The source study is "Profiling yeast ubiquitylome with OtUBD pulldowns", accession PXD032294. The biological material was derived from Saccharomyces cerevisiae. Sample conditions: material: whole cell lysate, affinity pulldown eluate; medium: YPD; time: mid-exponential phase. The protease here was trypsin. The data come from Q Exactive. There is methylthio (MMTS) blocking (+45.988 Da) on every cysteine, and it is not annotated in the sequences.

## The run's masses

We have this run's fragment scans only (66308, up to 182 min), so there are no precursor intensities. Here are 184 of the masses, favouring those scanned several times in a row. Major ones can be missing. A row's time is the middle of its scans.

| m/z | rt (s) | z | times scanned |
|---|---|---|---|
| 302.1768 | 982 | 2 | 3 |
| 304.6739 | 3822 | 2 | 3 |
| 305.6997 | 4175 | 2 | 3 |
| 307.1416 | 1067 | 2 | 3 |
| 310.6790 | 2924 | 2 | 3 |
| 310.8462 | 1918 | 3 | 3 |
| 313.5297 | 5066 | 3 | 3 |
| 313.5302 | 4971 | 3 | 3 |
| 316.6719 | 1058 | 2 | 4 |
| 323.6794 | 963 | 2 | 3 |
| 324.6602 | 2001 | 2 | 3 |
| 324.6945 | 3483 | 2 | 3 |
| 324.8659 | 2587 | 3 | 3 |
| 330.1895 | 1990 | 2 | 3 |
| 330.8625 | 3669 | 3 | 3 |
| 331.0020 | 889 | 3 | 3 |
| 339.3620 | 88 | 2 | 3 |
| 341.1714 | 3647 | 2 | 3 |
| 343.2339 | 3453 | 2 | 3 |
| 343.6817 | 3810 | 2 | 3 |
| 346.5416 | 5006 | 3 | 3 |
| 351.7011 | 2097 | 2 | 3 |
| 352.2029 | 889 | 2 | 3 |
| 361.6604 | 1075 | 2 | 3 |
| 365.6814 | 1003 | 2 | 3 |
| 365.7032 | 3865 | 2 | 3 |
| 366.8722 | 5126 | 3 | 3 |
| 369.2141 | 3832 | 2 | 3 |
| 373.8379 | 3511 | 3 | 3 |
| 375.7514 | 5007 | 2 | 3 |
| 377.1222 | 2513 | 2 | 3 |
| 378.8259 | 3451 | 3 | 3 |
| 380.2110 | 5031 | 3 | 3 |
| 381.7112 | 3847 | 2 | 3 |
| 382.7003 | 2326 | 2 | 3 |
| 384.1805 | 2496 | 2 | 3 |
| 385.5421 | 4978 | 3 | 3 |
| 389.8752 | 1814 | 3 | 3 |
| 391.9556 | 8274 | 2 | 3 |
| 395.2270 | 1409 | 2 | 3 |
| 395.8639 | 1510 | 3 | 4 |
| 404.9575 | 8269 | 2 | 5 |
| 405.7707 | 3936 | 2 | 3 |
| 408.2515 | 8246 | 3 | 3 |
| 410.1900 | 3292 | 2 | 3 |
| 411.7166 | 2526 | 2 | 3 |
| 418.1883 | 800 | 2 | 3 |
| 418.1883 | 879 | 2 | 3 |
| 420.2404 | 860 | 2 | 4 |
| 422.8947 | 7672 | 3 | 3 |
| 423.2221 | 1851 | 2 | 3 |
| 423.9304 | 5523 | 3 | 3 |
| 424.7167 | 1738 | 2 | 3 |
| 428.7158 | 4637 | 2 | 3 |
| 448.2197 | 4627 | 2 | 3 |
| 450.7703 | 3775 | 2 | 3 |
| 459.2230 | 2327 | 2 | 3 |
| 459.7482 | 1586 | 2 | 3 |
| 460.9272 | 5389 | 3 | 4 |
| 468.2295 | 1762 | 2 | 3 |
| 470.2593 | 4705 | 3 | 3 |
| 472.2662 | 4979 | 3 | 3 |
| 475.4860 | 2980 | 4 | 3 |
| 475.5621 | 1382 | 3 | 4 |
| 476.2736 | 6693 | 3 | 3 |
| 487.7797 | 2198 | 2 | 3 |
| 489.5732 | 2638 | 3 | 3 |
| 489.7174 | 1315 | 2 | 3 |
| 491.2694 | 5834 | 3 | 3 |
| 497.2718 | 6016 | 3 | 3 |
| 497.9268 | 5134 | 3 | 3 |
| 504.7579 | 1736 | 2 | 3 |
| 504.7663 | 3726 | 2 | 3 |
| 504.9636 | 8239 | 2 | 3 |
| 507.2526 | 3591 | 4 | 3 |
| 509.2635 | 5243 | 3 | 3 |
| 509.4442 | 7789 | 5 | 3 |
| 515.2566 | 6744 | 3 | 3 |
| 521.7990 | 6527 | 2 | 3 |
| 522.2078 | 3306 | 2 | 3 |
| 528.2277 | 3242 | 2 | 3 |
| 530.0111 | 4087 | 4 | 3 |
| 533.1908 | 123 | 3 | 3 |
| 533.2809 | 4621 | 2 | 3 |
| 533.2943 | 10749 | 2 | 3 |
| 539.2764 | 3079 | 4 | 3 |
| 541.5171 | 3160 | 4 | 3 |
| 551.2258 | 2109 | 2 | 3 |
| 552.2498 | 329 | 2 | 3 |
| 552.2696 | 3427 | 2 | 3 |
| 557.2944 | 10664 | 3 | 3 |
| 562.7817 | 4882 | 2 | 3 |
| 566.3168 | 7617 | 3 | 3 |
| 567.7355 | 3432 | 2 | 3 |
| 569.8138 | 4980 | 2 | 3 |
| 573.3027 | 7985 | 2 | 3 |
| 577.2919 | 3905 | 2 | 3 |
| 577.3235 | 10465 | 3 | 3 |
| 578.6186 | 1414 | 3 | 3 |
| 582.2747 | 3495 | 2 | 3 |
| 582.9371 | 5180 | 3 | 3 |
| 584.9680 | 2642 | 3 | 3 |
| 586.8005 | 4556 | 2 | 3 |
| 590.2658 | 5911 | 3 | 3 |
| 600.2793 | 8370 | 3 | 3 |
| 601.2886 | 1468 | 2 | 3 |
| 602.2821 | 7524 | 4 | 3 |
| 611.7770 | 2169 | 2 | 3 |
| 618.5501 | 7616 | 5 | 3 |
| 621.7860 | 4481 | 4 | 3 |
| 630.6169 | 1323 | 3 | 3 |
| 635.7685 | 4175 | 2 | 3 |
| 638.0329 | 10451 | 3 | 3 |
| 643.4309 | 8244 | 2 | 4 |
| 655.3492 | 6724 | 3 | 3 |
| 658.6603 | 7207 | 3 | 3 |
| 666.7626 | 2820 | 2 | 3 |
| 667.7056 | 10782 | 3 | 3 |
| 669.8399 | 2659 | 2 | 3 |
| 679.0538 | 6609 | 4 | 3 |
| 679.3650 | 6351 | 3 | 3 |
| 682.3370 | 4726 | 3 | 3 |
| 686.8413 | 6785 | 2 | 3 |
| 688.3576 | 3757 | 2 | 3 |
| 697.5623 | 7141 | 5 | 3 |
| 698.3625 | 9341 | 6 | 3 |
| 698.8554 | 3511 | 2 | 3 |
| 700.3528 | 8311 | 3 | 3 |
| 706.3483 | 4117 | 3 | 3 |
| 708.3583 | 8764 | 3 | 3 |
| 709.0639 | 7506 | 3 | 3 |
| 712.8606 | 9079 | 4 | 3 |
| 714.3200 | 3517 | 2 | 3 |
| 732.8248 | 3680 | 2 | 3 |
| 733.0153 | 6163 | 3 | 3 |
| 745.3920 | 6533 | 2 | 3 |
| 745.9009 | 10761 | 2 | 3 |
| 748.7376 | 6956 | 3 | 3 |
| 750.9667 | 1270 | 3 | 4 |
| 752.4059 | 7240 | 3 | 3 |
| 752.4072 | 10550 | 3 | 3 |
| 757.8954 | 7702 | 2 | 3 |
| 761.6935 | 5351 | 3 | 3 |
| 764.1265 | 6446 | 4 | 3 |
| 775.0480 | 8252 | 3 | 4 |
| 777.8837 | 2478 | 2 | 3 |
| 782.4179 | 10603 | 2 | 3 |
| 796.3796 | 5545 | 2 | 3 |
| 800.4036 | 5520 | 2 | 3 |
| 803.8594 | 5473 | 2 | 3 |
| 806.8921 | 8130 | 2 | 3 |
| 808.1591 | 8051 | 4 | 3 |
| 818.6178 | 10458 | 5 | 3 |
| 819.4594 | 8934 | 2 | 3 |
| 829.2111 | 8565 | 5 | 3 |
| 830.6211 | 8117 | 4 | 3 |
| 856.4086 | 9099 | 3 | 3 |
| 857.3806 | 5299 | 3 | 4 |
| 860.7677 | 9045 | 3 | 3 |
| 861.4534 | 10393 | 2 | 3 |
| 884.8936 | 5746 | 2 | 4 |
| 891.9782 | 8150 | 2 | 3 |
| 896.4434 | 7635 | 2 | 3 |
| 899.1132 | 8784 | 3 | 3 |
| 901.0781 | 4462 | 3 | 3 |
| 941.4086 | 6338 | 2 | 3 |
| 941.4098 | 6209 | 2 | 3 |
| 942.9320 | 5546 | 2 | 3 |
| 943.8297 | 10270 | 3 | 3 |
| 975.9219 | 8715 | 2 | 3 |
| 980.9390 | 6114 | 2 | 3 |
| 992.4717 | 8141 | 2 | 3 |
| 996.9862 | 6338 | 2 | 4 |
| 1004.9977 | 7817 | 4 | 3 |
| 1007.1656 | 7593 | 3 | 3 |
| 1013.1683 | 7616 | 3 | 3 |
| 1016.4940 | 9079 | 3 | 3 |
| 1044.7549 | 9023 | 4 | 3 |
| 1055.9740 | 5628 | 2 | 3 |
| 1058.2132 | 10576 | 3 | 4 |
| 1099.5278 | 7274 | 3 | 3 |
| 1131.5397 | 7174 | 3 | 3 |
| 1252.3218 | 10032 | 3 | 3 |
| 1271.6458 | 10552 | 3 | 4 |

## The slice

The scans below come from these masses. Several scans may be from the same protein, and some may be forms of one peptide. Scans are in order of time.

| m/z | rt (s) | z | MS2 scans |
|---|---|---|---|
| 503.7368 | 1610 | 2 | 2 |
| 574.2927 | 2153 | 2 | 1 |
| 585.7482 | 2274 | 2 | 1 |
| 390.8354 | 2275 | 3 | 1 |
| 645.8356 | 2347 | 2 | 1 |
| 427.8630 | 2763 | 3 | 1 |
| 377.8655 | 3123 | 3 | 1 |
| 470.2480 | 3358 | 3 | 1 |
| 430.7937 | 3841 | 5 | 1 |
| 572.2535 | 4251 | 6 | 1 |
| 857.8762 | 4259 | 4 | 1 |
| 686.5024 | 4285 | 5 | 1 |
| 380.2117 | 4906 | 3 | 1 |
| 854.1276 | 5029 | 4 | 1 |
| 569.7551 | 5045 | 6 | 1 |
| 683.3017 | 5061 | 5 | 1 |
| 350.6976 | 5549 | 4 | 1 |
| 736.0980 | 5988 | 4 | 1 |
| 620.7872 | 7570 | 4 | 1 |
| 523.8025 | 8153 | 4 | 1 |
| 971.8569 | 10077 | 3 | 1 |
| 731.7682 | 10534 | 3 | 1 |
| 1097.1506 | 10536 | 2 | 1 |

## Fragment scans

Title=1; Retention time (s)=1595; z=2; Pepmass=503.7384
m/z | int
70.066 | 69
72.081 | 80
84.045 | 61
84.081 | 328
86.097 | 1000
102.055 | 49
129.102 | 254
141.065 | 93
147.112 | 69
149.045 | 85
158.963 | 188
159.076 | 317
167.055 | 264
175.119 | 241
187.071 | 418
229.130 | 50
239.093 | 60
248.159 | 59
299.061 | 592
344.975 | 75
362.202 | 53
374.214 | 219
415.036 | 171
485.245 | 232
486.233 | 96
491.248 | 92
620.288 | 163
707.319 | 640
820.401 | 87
Interpreted peaks:
m/z 147.112: y1 +K
m/z 248.159: y2 +T
m/z 362.202: y3 +N
m/z 491.248: y4 +E
m/z 620.288: y5 +E
m/z 707.319: y6 +S
m/z 820.401: y7 +I
m/z 187.071: b2 +GE
m/z 129.102: y1-H2O
m/z 159.076: a2
m/z 84.045: imm. E-H2O
m/z 84.081: imm. K-NH3
m/z 86.097: imm. L/I
m/z 102.055: imm. E
Assignment: GEISEENTK (confidence 0.99)

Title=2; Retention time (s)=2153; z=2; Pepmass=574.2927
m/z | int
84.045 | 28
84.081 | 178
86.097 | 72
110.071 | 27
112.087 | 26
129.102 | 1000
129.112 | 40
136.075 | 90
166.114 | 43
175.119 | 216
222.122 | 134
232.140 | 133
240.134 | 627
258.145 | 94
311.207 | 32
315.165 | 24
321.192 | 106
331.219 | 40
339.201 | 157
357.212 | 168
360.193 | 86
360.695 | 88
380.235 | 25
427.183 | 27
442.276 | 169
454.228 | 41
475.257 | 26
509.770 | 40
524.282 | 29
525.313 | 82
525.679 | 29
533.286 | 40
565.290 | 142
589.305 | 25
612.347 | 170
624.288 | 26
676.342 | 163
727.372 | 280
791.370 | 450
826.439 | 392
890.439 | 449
Interpreted peaks:
m/z 175.119: y1 +R
m/z 442.276: y4 +GPI
m/z 589.305: y5 +M(ox)
m/z 676.342: y6 +S
m/z 791.370: y7 +D
m/z 890.439: y8 +V
m/z 509.770: y9++ +K
m/z 258.145: b2 +EK
m/z 357.212: b3 +V
m/z 525.313: y5-CH4SO
m/z 612.347: y6-CH4SO
m/z 727.372: y7-CH4SO
m/z 826.439: y8-CH4SO
m/z 240.134: b2-H2O
m/z 339.201: b3-H2O
m/z 454.228: b4-H2O
m/z 565.290: parent-H2O++
m/z 84.045: imm. E-H2O
m/z 84.081: imm. K-NH3
m/z 86.097: imm. L/I
m/z 112.087: imm. R-NH3
m/z 129.112: imm. R
Assignment: EKVDSM(ox)GPIR (confidence 0.99)

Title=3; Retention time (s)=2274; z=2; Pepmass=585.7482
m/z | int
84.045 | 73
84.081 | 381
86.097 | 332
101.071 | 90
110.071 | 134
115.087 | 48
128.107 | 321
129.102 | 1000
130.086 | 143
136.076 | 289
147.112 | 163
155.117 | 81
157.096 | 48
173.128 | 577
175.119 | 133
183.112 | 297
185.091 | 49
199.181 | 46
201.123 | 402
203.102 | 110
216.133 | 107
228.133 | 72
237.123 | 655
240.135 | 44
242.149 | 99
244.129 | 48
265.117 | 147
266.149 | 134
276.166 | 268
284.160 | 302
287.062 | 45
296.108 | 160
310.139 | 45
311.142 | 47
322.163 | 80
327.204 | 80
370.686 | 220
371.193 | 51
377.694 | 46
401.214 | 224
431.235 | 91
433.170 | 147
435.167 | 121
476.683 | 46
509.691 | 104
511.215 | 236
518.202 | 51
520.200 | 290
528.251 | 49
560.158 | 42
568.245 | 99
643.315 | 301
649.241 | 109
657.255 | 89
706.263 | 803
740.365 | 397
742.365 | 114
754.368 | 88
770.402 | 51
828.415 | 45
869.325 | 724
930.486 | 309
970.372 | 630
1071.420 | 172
Interpreted peaks:
m/z 147.112: y1 +K
m/z 296.108: y2 +C
m/z 433.170: y3 +H
m/z 520.200: y4 +S
m/z 649.241: y5 +E
m/z 706.263: y6 +G
m/z 869.325: y7 +Y
m/z 435.167: y7++
m/z 970.372: y8 +T
m/z 1071.420: y9 +T
m/z 201.123: b2 +VT
m/z 129.102: y1-H2O
m/z 130.086: y1-NH3
m/z 476.683: y8-H2O++
m/z 183.112: b2-H2O
m/z 284.160: b3-H2O
m/z 173.128: a2
m/z 185.091: internal TT-H2O
m/z 203.102: internal TT
m/z 237.123: internal TY-CO
m/z 265.117: internal TY
m/z 287.062: internal HC
m/z 84.045: imm. E-H2O
m/z 84.081: imm. K-NH3
m/z 110.071: imm. H
m/z 136.076: imm. Y
Assignment: VTTYGESHCK (confidence 0.99)

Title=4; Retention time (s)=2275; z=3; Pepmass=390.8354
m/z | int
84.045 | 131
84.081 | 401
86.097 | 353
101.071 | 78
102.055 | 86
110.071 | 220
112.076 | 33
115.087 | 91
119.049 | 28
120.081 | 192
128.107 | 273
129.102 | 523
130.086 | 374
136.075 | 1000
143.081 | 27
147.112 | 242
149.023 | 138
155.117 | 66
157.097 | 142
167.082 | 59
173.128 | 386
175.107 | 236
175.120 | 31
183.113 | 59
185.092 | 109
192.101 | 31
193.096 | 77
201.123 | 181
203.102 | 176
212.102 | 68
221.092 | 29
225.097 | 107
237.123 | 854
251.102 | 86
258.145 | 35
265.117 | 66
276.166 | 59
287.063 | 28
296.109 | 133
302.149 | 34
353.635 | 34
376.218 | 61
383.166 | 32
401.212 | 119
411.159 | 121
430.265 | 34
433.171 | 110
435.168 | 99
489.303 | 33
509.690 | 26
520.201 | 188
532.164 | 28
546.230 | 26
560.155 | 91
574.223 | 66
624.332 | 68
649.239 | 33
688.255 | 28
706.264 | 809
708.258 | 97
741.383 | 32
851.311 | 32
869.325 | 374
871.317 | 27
Same neutral mass as scan 3, in a different charge state and at about the same time. Recurring here: scan 3's y1, y2, y3, y4, y5, y6, y7 and y7++.
Interpreted peaks:
m/z 147.112: y1 +K
m/z 296.109: y2 +C
m/z 433.171: y3 +H
m/z 520.201: y4 +S
m/z 649.239: y5 +E
m/z 706.264: y6 +G
m/z 353.635: y6++
m/z 869.325: y7 +Y
m/z 435.168: y7++
m/z 201.123: b2 +VT
m/z 129.102: y1-H2O
m/z 130.086: y1-NH3
m/z 688.255: y6-H2O
m/z 851.311: y7-H2O
m/z 183.113: b2-H2O
m/z 173.128: a2
m/z 175.107: internal TT-CO
m/z 185.092: internal TT-H2O
m/z 193.096: internal YG-CO
m/z 203.102: internal TT
m/z 221.092: internal YG
m/z 225.097: internal SH
m/z 237.123: internal TY-CO
m/z 265.117: internal TY
m/z 287.063: internal HC
m/z 411.159: internal GESH
m/z 84.045: imm. E-H2O
m/z 84.081: imm. K-NH3
m/z 102.055: imm. E
m/z 110.071: imm. H
m/z 136.075: imm. Y
Assignment: VTTYGESHCK (confidence 0.99)

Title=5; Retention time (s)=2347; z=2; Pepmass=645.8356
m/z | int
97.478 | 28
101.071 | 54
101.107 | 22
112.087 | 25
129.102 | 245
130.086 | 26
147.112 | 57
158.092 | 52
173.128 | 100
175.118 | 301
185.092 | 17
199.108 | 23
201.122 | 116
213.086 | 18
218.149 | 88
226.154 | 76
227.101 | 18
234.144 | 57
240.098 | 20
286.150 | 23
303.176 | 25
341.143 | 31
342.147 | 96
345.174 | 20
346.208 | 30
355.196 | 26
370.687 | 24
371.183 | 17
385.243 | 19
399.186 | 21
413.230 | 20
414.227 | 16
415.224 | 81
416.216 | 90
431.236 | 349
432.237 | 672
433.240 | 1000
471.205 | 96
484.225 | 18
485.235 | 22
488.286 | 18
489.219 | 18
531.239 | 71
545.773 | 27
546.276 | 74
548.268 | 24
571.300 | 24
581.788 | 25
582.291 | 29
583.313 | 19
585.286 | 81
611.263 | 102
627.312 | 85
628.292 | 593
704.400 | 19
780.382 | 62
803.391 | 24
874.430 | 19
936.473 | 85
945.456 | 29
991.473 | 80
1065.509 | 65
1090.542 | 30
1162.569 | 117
Interpreted peaks:
m/z 147.112: y1 +K
m/z 218.149: y2 +A
m/z 346.208: y3 +Q
m/z 488.286: y5 +AA
m/z 780.382: y7 +YE
m/z 936.473: y9 +GV
m/z 1065.509: y10 +E
m/z 1162.569: y11 +P
m/z 581.788: y11++
m/z 226.154: b2 +KP
m/z 355.196: b3 +E
m/z 803.391: b7
m/z 874.430: b8 +A
m/z 945.456: b9 +A
m/z 129.102: y1-H2O
m/z 130.086: y1-NH3
m/z 201.122: y2-NH3
m/z 101.107: a1
m/z 101.071: imm. Q
m/z 582.291: y11++ isotope
Assignment: KPEGVYEAAQAK (confidence 0.99)

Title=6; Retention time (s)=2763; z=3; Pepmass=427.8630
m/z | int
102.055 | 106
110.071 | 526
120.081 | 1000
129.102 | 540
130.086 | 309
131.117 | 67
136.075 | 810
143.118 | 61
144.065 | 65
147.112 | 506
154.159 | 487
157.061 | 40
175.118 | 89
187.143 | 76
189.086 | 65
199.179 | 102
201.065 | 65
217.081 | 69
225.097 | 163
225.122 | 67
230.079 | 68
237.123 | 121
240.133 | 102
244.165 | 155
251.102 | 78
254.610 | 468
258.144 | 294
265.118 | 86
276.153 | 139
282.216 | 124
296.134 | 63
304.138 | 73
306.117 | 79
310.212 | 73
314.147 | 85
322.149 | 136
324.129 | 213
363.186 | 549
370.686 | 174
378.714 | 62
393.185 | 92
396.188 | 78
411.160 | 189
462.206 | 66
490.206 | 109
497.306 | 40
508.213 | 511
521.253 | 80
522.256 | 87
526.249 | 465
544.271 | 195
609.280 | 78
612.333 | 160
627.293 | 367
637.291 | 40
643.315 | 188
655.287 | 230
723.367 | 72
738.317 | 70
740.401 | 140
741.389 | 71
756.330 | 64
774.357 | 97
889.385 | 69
Interpreted peaks:
m/z 147.112: y1 +K
m/z 276.153: y2 +E
m/z 363.186: y3 +S
m/z 526.249: y4 +Y
m/z 627.293: y5 +T
m/z 314.147: y5++
m/z 774.357: y6 +F
m/z 889.385: y7 +D
m/z 322.149: b3 +PSH
m/z 393.185: b4 +A
m/z 508.213: b5 +D
m/z 254.610: b5++
m/z 655.287: b6 +F
m/z 756.330: b7 +T
m/z 129.102: y1-H2O
m/z 130.086: y1-NH3
m/z 258.144: y2-H2O
m/z 609.280: y5-H2O
m/z 304.138: b3-H2O
m/z 490.206: b5-H2O
m/z 738.317: b7-H2O
m/z 189.086: internal SE-CO
m/z 217.081: internal SE
m/z 225.097: internal SH
m/z 237.123: internal TY-CO
m/z 251.102: internal YS
m/z 265.118: internal TY
m/z 296.134: internal SHA
m/z 324.129: internal HAD
m/z 411.160: internal SHAD
m/z 102.055: imm. E
m/z 110.071: imm. H
m/z 120.081: imm. F
m/z 136.075: imm. Y
Assignment: PSHADFTYSEK (confidence 0.99)

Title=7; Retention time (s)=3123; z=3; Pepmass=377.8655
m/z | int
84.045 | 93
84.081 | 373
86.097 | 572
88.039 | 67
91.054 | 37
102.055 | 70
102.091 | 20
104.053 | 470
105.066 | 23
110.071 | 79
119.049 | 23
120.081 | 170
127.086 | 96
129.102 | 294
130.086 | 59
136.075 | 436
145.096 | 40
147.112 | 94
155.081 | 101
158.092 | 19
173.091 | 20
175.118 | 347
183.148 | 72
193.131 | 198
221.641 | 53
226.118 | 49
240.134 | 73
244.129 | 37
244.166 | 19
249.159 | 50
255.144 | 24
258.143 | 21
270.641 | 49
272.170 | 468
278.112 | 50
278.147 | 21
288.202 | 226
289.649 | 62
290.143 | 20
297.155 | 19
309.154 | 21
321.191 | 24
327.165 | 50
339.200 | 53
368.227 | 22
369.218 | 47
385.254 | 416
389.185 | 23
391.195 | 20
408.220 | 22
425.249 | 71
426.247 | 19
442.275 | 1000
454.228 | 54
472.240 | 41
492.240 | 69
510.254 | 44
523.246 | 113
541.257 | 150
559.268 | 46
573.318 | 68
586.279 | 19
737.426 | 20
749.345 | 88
Compared with scan 2, this peptide measures about 16.00 Da lighter. Recurring here: scan 2's b2, y1 and y4. Moved by the same mass: that scan's y5 to 573.318.
Interpreted peaks:
m/z 175.118: y1 +R
m/z 288.202: y2 +I
m/z 385.254: y3 +P
m/z 193.131: y3++
m/z 442.275: y4 +G
m/z 221.641: y4++
m/z 573.318: y5 +M
m/z 258.143: b2 +EK
m/z 472.240: b4 +VD
m/z 559.268: b5 +S
m/z 158.092: y1-NH3
m/z 368.227: y3-NH3
m/z 425.249: y4-NH3
m/z 240.134: b2-H2O
m/z 339.200: b3-H2O
m/z 454.228: b4-H2O
m/z 541.257: b5-H2O
m/z 102.055: a1
m/z 127.086: internal GP-CO
m/z 155.081: internal GP
m/z 84.045: imm. E-H2O
m/z 84.081: imm. K-NH3
m/z 86.097: imm. L/I
m/z 88.039: imm. D
m/z 104.053: imm. M
Assignment: EKVDSMGPIR (confidence 0.99)

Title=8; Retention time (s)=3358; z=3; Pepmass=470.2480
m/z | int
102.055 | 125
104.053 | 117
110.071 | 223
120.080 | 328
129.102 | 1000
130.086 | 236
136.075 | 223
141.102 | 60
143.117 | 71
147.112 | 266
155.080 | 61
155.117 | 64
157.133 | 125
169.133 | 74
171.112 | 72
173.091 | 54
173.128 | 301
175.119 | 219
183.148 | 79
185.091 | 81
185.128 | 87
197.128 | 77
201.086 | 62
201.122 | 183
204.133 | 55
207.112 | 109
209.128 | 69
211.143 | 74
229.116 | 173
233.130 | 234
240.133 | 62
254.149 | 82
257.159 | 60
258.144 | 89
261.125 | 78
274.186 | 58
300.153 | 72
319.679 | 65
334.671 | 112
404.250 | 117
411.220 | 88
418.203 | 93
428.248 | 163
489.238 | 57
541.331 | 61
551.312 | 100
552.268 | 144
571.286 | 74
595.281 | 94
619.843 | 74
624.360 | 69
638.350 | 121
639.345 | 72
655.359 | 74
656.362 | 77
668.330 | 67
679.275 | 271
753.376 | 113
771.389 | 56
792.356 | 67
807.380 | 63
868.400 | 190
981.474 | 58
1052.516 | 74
Interpreted peaks:
m/z 147.112: y1 +K
m/z 404.250: y3 +KE
m/z 551.312: y4 +F
m/z 638.350: y5 +S
m/z 319.679: y5++
m/z 753.376: y6 +D
m/z 868.400: y7 +D
m/z 981.474: y8 +L
m/z 1052.516: y9 +A
m/z 428.248: b4
m/z 541.331: b5 +L
m/z 656.362: b6 +D
m/z 771.389: b7 +D
m/z 129.102: y1-H2O
m/z 130.086: y1-NH3
m/z 258.144: y2-H2O
m/z 211.143: b2-NH3
m/z 411.220: b4-NH3
m/z 639.345: b6-NH3
m/z 300.153: internal VEA
m/z 102.055: imm. E
m/z 120.080: imm. F
Assignment: KVEALDDSFKEK (confidence 0.99)

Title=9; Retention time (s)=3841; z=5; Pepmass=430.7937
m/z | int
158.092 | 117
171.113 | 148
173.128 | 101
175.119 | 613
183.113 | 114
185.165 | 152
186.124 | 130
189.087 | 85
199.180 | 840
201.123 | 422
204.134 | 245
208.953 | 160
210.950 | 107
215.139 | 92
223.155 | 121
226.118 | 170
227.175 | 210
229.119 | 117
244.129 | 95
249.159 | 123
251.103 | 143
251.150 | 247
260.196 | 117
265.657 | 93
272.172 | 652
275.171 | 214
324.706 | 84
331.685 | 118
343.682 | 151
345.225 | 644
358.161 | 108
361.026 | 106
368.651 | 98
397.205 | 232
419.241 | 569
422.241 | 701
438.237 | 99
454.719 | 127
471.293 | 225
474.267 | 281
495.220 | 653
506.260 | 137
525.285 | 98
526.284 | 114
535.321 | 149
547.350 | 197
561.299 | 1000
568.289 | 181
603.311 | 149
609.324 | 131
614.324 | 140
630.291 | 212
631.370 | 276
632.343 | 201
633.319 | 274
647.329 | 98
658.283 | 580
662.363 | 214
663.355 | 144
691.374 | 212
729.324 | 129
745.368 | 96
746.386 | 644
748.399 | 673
Interpreted peaks:
m/z 175.119: y1 +R
m/z 272.172: y2 +P
m/z 419.241: y3 +F
m/z 662.363: y5 +DK
m/z 331.685: y5++
m/z 397.205: y6++ +M
m/z 454.719: y7++ +D
m/z 158.092: y1-NH3
m/z 265.657: y4-NH3++
Assignment: NEDQRPHDYSDMDKFPR (confidence 0.85)

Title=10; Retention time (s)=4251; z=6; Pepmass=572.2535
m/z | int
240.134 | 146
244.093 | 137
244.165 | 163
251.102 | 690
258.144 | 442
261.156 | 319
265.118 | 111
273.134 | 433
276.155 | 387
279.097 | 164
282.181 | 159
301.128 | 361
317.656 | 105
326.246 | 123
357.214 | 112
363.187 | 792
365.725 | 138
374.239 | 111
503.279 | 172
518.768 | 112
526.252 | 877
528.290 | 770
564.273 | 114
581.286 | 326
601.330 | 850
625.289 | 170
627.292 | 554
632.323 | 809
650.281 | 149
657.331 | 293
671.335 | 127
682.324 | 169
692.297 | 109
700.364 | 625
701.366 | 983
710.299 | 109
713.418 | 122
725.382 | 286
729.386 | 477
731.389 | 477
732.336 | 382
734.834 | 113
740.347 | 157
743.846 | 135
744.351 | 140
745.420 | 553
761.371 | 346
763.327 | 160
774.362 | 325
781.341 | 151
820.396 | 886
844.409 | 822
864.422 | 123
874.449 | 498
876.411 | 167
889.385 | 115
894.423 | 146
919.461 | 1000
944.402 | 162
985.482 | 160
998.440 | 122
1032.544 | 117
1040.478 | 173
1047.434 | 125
Relative to scan 6, the neutral mass is about 2146.91 Da heavier. Recurring here: scan 6's y2, y3, y4, y5, y6 and y7.
Interpreted peaks:
m/z 276.155: y2 +EK
m/z 363.187: y3 +S
m/z 526.252: y4 +Y
m/z 627.292: y5 +T
m/z 774.362: y6 +F
m/z 889.385: y7 +D
m/z 244.093: b2 +NE
m/z 740.347: b6
m/z 258.144: y2-H2O
Assignment: NEDQRPHDYSDM(ox)DKFPRPSHADFTYSEK (confidence 0.90)

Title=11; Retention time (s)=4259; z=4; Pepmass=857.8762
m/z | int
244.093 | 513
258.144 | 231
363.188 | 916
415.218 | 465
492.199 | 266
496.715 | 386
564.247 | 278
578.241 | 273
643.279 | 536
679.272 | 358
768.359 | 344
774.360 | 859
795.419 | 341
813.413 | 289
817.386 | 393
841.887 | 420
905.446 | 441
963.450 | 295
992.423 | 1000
The same neutral mass as scan 10, in a different charge state and at about the same time. The peaks in common include that scan's b2, y3 and y6.
Interpreted peaks:
m/z 363.188: y3 +SEK
m/z 774.360: y6 +FTY
m/z 905.446: y15++
m/z 244.093: b2 +NE
m/z 643.279: b5 +DQR
m/z 992.423: b8 +PHD
m/z 496.715: b8++
m/z 578.241: b9++ +Y
m/z 679.272: b11++ +SD
m/z 258.144: y2-H2O
Assignment: NEDQRPHDYSDM(ox)DKFPRPSHADFTYSEK (confidence 0.90)

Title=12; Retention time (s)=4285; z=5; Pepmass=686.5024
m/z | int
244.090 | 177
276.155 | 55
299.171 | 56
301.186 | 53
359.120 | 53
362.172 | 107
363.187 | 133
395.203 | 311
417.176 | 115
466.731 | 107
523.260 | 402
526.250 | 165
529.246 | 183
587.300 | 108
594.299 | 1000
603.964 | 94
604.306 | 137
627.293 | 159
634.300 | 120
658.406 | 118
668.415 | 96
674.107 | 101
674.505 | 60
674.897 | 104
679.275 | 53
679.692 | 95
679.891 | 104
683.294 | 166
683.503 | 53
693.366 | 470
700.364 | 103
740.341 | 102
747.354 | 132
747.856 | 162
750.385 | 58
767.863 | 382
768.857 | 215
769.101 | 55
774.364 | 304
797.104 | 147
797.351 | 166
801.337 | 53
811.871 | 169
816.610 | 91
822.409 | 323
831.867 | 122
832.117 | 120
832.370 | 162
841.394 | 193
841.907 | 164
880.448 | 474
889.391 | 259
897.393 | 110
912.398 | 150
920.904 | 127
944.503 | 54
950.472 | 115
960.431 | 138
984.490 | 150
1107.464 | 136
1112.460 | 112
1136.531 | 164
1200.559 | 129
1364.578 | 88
Same neutral mass as scan 11, in a different charge state and at about the same time. The peaks in common include that scan's b2, b11++, y3 and y6.
Interpreted peaks:
m/z 276.155: y2 +EK
m/z 363.187: y3 +S
m/z 526.250: y4 +Y
m/z 627.293: y5 +T
m/z 774.364: y6 +F
m/z 889.391: y7 +D
m/z 960.431: y8 +A
m/z 767.863: y13++
m/z 841.394: y14++ +F
m/z 603.964: y15+++ +K
m/z 244.090: b2 +NE
m/z 359.120: b3 +D
m/z 740.341: b6 +QRP
m/z 679.275: b11++
Assignment: NEDQRPHDYSDM(ox)DKFPRPSHADFTYSEK (confidence 0.99)

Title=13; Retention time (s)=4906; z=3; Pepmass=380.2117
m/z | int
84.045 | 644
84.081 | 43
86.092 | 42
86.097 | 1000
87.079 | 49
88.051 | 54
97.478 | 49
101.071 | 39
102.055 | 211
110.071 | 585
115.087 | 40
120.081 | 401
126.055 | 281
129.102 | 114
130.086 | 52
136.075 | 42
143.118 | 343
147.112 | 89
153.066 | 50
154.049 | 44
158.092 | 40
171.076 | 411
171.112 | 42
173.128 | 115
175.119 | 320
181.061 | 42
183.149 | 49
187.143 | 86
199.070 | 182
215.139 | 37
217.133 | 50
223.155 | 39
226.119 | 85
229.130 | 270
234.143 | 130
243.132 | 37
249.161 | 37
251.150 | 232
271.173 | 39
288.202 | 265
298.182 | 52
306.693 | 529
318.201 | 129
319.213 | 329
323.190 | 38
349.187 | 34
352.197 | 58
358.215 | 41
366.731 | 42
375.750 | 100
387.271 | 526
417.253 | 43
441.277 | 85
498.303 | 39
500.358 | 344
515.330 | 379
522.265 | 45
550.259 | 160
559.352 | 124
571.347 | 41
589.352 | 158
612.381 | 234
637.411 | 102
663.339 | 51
Interpreted peaks: none made
Assignment: unassigned

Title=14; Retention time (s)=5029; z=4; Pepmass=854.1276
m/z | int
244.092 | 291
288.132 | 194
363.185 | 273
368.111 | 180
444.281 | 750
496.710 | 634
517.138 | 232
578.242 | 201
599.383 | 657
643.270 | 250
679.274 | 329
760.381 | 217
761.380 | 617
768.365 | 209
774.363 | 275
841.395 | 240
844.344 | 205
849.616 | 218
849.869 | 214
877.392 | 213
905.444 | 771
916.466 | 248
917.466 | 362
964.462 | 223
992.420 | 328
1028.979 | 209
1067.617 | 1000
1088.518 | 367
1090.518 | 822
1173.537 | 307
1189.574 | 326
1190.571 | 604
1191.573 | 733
Interpreted peaks:
m/z 363.185: y3 +SEK
m/z 774.363: y6 +FTY
m/z 841.395: y14++
m/z 905.444: y15++ +K
m/z 244.092: b2 +NE
m/z 643.270: b5 +DQR
m/z 877.392: b7 +PH
m/z 992.420: b8 +D
m/z 496.710: b8++
m/z 578.242: b9++ +Y
m/z 679.274: b11++ +SD
m/z 849.616: parent-NH3++++
m/z 849.869: parent-NH3++++ isotope
Assignment: NEDQRPHDYSDMDKFPRPSHADFTYSEK selected as M+1 (confidence 0.90)

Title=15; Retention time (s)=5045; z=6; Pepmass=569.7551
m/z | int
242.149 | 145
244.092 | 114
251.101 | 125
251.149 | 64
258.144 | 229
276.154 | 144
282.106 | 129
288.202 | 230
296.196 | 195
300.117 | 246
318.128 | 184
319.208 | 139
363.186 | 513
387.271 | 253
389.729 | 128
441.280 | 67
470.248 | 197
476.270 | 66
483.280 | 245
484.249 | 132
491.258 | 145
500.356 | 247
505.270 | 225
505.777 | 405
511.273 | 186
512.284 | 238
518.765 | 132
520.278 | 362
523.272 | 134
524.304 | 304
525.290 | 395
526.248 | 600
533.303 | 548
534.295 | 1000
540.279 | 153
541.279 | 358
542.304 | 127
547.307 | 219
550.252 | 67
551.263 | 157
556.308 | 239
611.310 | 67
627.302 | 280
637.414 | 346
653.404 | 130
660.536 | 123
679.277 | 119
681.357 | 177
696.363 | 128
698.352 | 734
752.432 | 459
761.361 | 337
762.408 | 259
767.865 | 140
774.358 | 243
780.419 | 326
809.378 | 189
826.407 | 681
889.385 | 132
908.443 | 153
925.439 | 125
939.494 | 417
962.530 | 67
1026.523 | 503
Interpreted peaks:
m/z 276.154: y2 +EK
m/z 363.186: y3 +S
m/z 526.248: y4 +Y
m/z 627.302: y5 +T
m/z 774.358: y6 +F
m/z 889.385: y7 +D
m/z 767.865: y13++
m/z 244.092: b2 +NE
m/z 679.277: b11++
m/z 258.144: y2-H2O
Assignment: NEDQRPHDYSDMDKFPRPSHADFTYSEK selected as M+1 (confidence 0.90)

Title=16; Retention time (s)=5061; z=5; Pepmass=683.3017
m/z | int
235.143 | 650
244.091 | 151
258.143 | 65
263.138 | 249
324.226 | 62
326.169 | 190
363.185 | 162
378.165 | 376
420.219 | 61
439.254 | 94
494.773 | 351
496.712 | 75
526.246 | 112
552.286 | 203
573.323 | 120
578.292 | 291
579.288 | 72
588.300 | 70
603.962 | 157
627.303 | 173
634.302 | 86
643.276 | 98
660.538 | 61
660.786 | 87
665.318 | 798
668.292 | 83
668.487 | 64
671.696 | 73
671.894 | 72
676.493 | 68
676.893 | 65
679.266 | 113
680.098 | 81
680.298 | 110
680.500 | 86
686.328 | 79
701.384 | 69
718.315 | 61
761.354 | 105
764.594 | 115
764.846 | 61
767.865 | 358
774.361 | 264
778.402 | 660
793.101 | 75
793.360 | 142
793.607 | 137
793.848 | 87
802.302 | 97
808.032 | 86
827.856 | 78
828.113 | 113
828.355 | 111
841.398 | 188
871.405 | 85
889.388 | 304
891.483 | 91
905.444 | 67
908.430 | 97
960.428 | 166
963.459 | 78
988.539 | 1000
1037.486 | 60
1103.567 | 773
Against scan 12, this peptide measures about 16.00 Da lighter. Recurring here: scan 12's y3, y4, y6, y7, y8, y13++, y14++ and y15+++.
Interpreted peaks:
m/z 363.185: y3 +SEK
m/z 526.246: y4 +Y
m/z 774.361: y6 +FT
m/z 889.388: y7 +D
m/z 960.428: y8 +A
m/z 767.865: y13++
m/z 841.398: y14++ +F
m/z 905.444: y15++ +K
m/z 603.962: y15+++
m/z 244.091: b2 +NE
m/z 643.276: b5 +DQR
m/z 496.712: b8++ +PHD
m/z 679.266: b11++ +YSD
m/z 802.302: b13++ +MD
m/z 258.143: y2-H2O
Assignment: NEDQRPHDYSDMDKFPRPSHADFTYSEK (confidence 0.90)
Likely also present: YVDPILSGTSSAR [z=2] - b2 263.138, b3 378.165, y4 420.219, b5 588.300, y7 665.318, b6 701.384, y8 778.402, y9 891.483, y10 988.539, y11 1103.567

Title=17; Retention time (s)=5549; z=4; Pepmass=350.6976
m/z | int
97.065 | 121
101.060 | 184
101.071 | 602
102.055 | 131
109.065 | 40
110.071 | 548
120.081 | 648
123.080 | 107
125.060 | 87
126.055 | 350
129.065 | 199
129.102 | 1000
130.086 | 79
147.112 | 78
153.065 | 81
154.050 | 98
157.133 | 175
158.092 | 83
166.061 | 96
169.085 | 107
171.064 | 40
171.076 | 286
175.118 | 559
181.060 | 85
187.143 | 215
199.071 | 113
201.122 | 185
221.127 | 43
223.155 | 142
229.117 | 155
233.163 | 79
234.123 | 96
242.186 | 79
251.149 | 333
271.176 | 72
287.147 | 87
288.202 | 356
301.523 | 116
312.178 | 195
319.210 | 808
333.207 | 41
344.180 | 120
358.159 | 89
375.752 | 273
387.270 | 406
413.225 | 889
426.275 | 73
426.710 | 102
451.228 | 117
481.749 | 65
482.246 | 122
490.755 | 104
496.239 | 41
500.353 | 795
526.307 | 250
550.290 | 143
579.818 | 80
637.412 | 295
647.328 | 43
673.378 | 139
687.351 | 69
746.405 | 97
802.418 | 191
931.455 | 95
Interpreted peaks:
m/z 175.118: y1 +R
m/z 312.178: y2 +H
m/z 413.225: y3 +T
m/z 526.307: y4 +I
m/z 673.378: y5 +F
m/z 802.418: y6 +E
m/z 931.455: y7 +E
m/z 344.180: y8+++ +V
m/z 579.818: y9++ +K
m/z 129.065: b2 +GA
m/z 158.092: y1-NH3
m/z 101.071: a2
m/z 358.159: internal VEE
m/z 102.055: imm. E
m/z 110.071: imm. H
m/z 120.081: imm. F
Assignment: GALKVEEFITHR (confidence 0.99)

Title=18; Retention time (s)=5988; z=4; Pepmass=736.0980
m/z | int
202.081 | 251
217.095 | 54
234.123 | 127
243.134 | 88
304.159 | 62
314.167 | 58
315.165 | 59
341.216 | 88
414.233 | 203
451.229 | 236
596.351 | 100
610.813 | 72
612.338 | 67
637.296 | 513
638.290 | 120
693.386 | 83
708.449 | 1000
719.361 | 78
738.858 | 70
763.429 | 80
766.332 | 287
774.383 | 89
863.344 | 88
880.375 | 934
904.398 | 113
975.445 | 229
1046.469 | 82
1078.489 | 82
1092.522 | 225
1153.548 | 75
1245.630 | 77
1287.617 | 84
Interpreted peaks:
m/z 304.159: y2 +ER
m/z 451.229: y3 +F
m/z 637.296: y5 +GE
m/z 766.332: y6 +E
m/z 880.375: y7 +N
m/z 414.233: b4
m/z 612.338: b6 +PT
m/z 738.858: b13++
m/z 774.383: b14++ +A
m/z 863.344: y7-NH3
m/z 975.445: y8-H2O
m/z 202.081: internal SN
m/z 315.165: internal SNI
Assignment: KVGEPTTEETKEFAEASNINEGEFER (confidence 0.90)

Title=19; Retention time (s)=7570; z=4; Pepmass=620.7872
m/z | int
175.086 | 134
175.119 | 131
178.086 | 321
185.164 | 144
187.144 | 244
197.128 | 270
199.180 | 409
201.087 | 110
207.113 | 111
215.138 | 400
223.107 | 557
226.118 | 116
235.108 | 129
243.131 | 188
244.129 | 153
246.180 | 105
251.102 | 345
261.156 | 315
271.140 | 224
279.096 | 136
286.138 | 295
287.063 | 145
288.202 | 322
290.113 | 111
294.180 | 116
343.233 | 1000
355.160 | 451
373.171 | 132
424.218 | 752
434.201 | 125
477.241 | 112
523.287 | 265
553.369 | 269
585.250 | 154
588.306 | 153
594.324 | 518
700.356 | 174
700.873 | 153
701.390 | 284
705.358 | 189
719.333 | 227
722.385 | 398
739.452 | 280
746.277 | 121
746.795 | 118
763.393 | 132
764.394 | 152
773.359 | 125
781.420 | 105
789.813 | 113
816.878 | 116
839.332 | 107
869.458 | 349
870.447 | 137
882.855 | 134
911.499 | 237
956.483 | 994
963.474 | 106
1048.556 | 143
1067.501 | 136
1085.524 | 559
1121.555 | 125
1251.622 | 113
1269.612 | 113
Interpreted peaks: none made
Assignment: none found

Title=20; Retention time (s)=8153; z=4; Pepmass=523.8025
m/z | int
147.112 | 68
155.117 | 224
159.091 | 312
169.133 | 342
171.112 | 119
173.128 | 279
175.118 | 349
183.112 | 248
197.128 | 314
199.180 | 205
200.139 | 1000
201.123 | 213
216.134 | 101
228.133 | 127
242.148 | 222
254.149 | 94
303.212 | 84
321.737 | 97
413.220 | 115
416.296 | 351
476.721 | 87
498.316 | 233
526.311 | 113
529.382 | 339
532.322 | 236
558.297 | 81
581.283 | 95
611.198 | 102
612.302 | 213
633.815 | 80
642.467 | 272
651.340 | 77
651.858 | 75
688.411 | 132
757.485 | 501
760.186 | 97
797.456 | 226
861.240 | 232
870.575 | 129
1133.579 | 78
Interpreted peaks:
m/z 175.118: y1 +R
m/z 303.212: y2 +K
m/z 416.296: y3 +L
m/z 529.382: y4 +I
m/z 642.467: y5 +I
m/z 321.737: y5++
m/z 757.485: y6 +D
m/z 870.575: y7 +I
m/z 797.456: y13++
m/z 228.133: b2 +NI
m/z 200.139: a2
m/z 173.128: internal IS-CO
m/z 183.112: internal IS-H2O
m/z 201.123: internal IS
Assignment: NISAIHDRDSLIDIILKR (confidence 0.99)

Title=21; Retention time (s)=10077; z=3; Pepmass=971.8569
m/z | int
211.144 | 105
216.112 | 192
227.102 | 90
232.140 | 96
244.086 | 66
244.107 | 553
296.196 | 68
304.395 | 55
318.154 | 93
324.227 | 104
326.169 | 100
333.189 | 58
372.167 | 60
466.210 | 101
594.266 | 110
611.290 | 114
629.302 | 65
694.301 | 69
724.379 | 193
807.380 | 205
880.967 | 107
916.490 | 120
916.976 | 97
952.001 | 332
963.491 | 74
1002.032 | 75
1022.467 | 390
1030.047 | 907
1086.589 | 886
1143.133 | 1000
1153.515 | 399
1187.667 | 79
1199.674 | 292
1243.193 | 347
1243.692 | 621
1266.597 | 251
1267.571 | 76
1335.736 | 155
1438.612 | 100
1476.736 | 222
Interpreted peaks:
m/z 232.140: y2 +GR
m/z 333.189: y3 +T
m/z 880.967: y16++
m/z 916.490: y17++ +A
m/z 952.001: y18++ +A
m/z 1030.047: y20++ +GV
m/z 1086.589: y21++ +I
m/z 1143.133: y22++ +I
m/z 1199.674: y23++ +I
m/z 1243.193: y24++ +S
m/z 1335.736: y26++ +GQ
m/z 244.107: b2 +GW
m/z 629.302: b6
m/z 1243.692: y11-H2O
m/z 611.290: b6-H2O
m/z 724.379: b7-H2O
m/z 216.112: a2
m/z 372.167: internal WGQ
Assignment: GWGQSIIIGVAAAGEEISTRPFQLVTGR (confidence 0.90)

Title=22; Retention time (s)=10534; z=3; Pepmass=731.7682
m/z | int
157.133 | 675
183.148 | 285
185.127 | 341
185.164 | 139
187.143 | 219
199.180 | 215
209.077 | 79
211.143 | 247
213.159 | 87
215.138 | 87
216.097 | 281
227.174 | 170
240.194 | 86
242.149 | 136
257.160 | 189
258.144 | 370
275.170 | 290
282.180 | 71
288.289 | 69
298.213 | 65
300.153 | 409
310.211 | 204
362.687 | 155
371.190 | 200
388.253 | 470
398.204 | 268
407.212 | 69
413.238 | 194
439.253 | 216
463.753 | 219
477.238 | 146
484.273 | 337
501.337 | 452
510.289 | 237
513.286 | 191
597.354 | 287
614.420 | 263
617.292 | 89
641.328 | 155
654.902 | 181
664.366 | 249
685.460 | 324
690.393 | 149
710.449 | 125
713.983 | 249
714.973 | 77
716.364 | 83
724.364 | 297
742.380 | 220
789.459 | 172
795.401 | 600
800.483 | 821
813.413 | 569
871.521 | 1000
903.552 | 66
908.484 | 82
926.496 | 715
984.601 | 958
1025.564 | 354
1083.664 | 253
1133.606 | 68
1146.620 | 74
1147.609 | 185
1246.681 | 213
Interpreted peaks:
m/z 275.170: y2 +QK
m/z 388.253: y3 +I
m/z 501.337: y4 +L
m/z 614.420: y5 +L
m/z 685.460: y6 +A
m/z 800.483: y7 +D
m/z 871.521: y8 +A
m/z 984.601: y9 +L
m/z 1083.664: y10 +V
m/z 185.127: b2 +AI
m/z 282.180: b3 +P
m/z 926.496: b9
m/z 257.160: y2-H2O
m/z 258.144: y2-NH3
m/z 908.484: b9-H2O
m/z 157.133: a2
m/z 183.148: internal IP-CO
m/z 185.164: internal IV-CO
m/z 199.180: internal LL-CO
m/z 211.143: internal IP
m/z 213.159: internal IV
m/z 227.174: internal LL
m/z 242.149: internal IQ
m/z 298.213: internal ALL
m/z 300.153: internal VEA
m/z 310.211: internal PIV
m/z 371.190: internal LADA
m/z 413.238: internal IVEA
m/z 439.253: internal PIVE
m/z 510.289: internal PIVEA
m/z 641.328: internal PIVEAM
Assignment: AIPIVEAMTALVLADALLIQK (confidence 0.99)

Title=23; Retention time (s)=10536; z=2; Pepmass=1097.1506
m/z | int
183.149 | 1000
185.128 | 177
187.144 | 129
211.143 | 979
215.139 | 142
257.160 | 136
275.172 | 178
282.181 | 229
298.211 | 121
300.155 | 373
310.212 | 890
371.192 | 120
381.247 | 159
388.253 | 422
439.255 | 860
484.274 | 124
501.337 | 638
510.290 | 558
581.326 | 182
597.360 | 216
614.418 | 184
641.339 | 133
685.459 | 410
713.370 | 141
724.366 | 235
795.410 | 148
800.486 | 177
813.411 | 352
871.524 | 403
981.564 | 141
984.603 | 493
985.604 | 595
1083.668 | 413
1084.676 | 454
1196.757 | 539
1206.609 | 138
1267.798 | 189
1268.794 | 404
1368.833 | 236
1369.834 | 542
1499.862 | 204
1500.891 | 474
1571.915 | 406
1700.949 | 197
Same neutral mass as scan 22, in a different charge state and at about the same time. The peaks in common include that scan's y3, y4, y5, y6, y7, y8, y9 and y10.
Interpreted peaks:
m/z 275.172: y2 +QK
m/z 388.253: y3 +I
m/z 501.337: y4 +L
m/z 614.418: y5 +L
m/z 685.459: y6 +A
m/z 800.486: y7 +D
m/z 871.524: y8 +A
m/z 984.603: y9 +L
m/z 1083.668: y10 +V
m/z 1196.757: y11 +L
m/z 1267.798: y12 +A
m/z 1368.833: y13 +T
m/z 1499.862: y14 +M
m/z 185.128: b2 +AI
m/z 282.181: b3 +P
m/z 257.160: y2-H2O
m/z 298.211: internal ALL
m/z 300.155: internal VEA
m/z 310.212: internal PIV
m/z 371.192: internal LADA
m/z 439.255: internal PIVE
m/z 510.290: internal PIVEA
m/z 985.604: y9 isotope
m/z 1084.676: y10 isotope
Assignment: AIPIVEAMTALVLADALLIQK (confidence 0.98)

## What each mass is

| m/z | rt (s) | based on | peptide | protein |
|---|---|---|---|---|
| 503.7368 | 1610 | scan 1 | GEISEENTK | HPR1 |
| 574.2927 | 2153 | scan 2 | EKVDSM(ox)GPIR | ARO2 |
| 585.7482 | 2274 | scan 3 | VTTYGESHCK | ARO2 |
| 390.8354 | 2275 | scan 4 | VTTYGESHCK | ARO2 |
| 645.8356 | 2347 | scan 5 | KPEGVYEAAQAK | HPR1 |
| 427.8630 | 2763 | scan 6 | PSHADFTYSEK | ARO2 |
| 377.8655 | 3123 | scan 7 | EKVDSMGPIR | ARO2 |
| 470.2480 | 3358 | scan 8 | KVEALDDSFKEK | HPR1 |
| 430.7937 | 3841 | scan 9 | NEDQRPHDYSDMDKFPR | ARO2 |
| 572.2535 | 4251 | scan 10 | NEDQRPHDYSDM(ox)DKFPRPSHADFTYSEK | ARO2 |
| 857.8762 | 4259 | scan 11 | NEDQRPHDYSDM(ox)DKFPRPSHADFTYSEK | ARO2 |
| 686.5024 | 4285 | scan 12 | NEDQRPHDYSDM(ox)DKFPRPSHADFTYSEK | ARO2 |
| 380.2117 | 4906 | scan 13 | unlabelled | - |
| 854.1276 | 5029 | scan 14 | NEDQRPHDYSDMDKFPRPSHADFTYSEK selected as M+1 | ARO2 |
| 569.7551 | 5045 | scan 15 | NEDQRPHDYSDMDKFPRPSHADFTYSEK selected as M+1 | ARO2 |
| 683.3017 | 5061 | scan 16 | NEDQRPHDYSDMDKFPRPSHADFTYSEK | ARO2 |
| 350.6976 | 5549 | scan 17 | GALKVEEFITHR | SFA1 |
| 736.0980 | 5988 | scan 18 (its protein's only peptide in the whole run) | KVGEPTTEETKEFAEASNINEGEFER | PEX30 (rests on one peptide) |
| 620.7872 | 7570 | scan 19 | unlabelled | - |
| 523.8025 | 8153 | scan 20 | NISAIHDRDSLIDIILKR | HPR1 |
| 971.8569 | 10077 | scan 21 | GWGQSIIIGVAAAGEEISTRPFQLVTGR | SFA1 |
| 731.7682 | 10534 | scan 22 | AIPIVEAMTALVLADALLIQK | ARO2 |
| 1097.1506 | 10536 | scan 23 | AIPIVEAMTALVLADALLIQK | ARO2 |

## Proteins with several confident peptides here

- Scans 1, 5, 8 and 20: 4 peptides of THO complex subunit HPR1 (HPR1, P17629). These scans cover residues 54-71, 547-558, 612-623 and 691-699 of its 752 residues.
- Scans 2, 3, 4, 6, 7, 9, 10, 11, 12, 14, 15, 16, 22 and 23: 6 peptides of Chorismate synthase ARO2 (ARO2, P28777). These scans cover residues 10-19, 85-112, 182-191 and 346-366 of its 376 residues.
- Scans 17 and 21: 2 peptides of S-(hydroxymethyl)glutathione dehydrogenase (SFA1, P32771). These scans cover residues 293-320 and 346-357 of its 386 residues.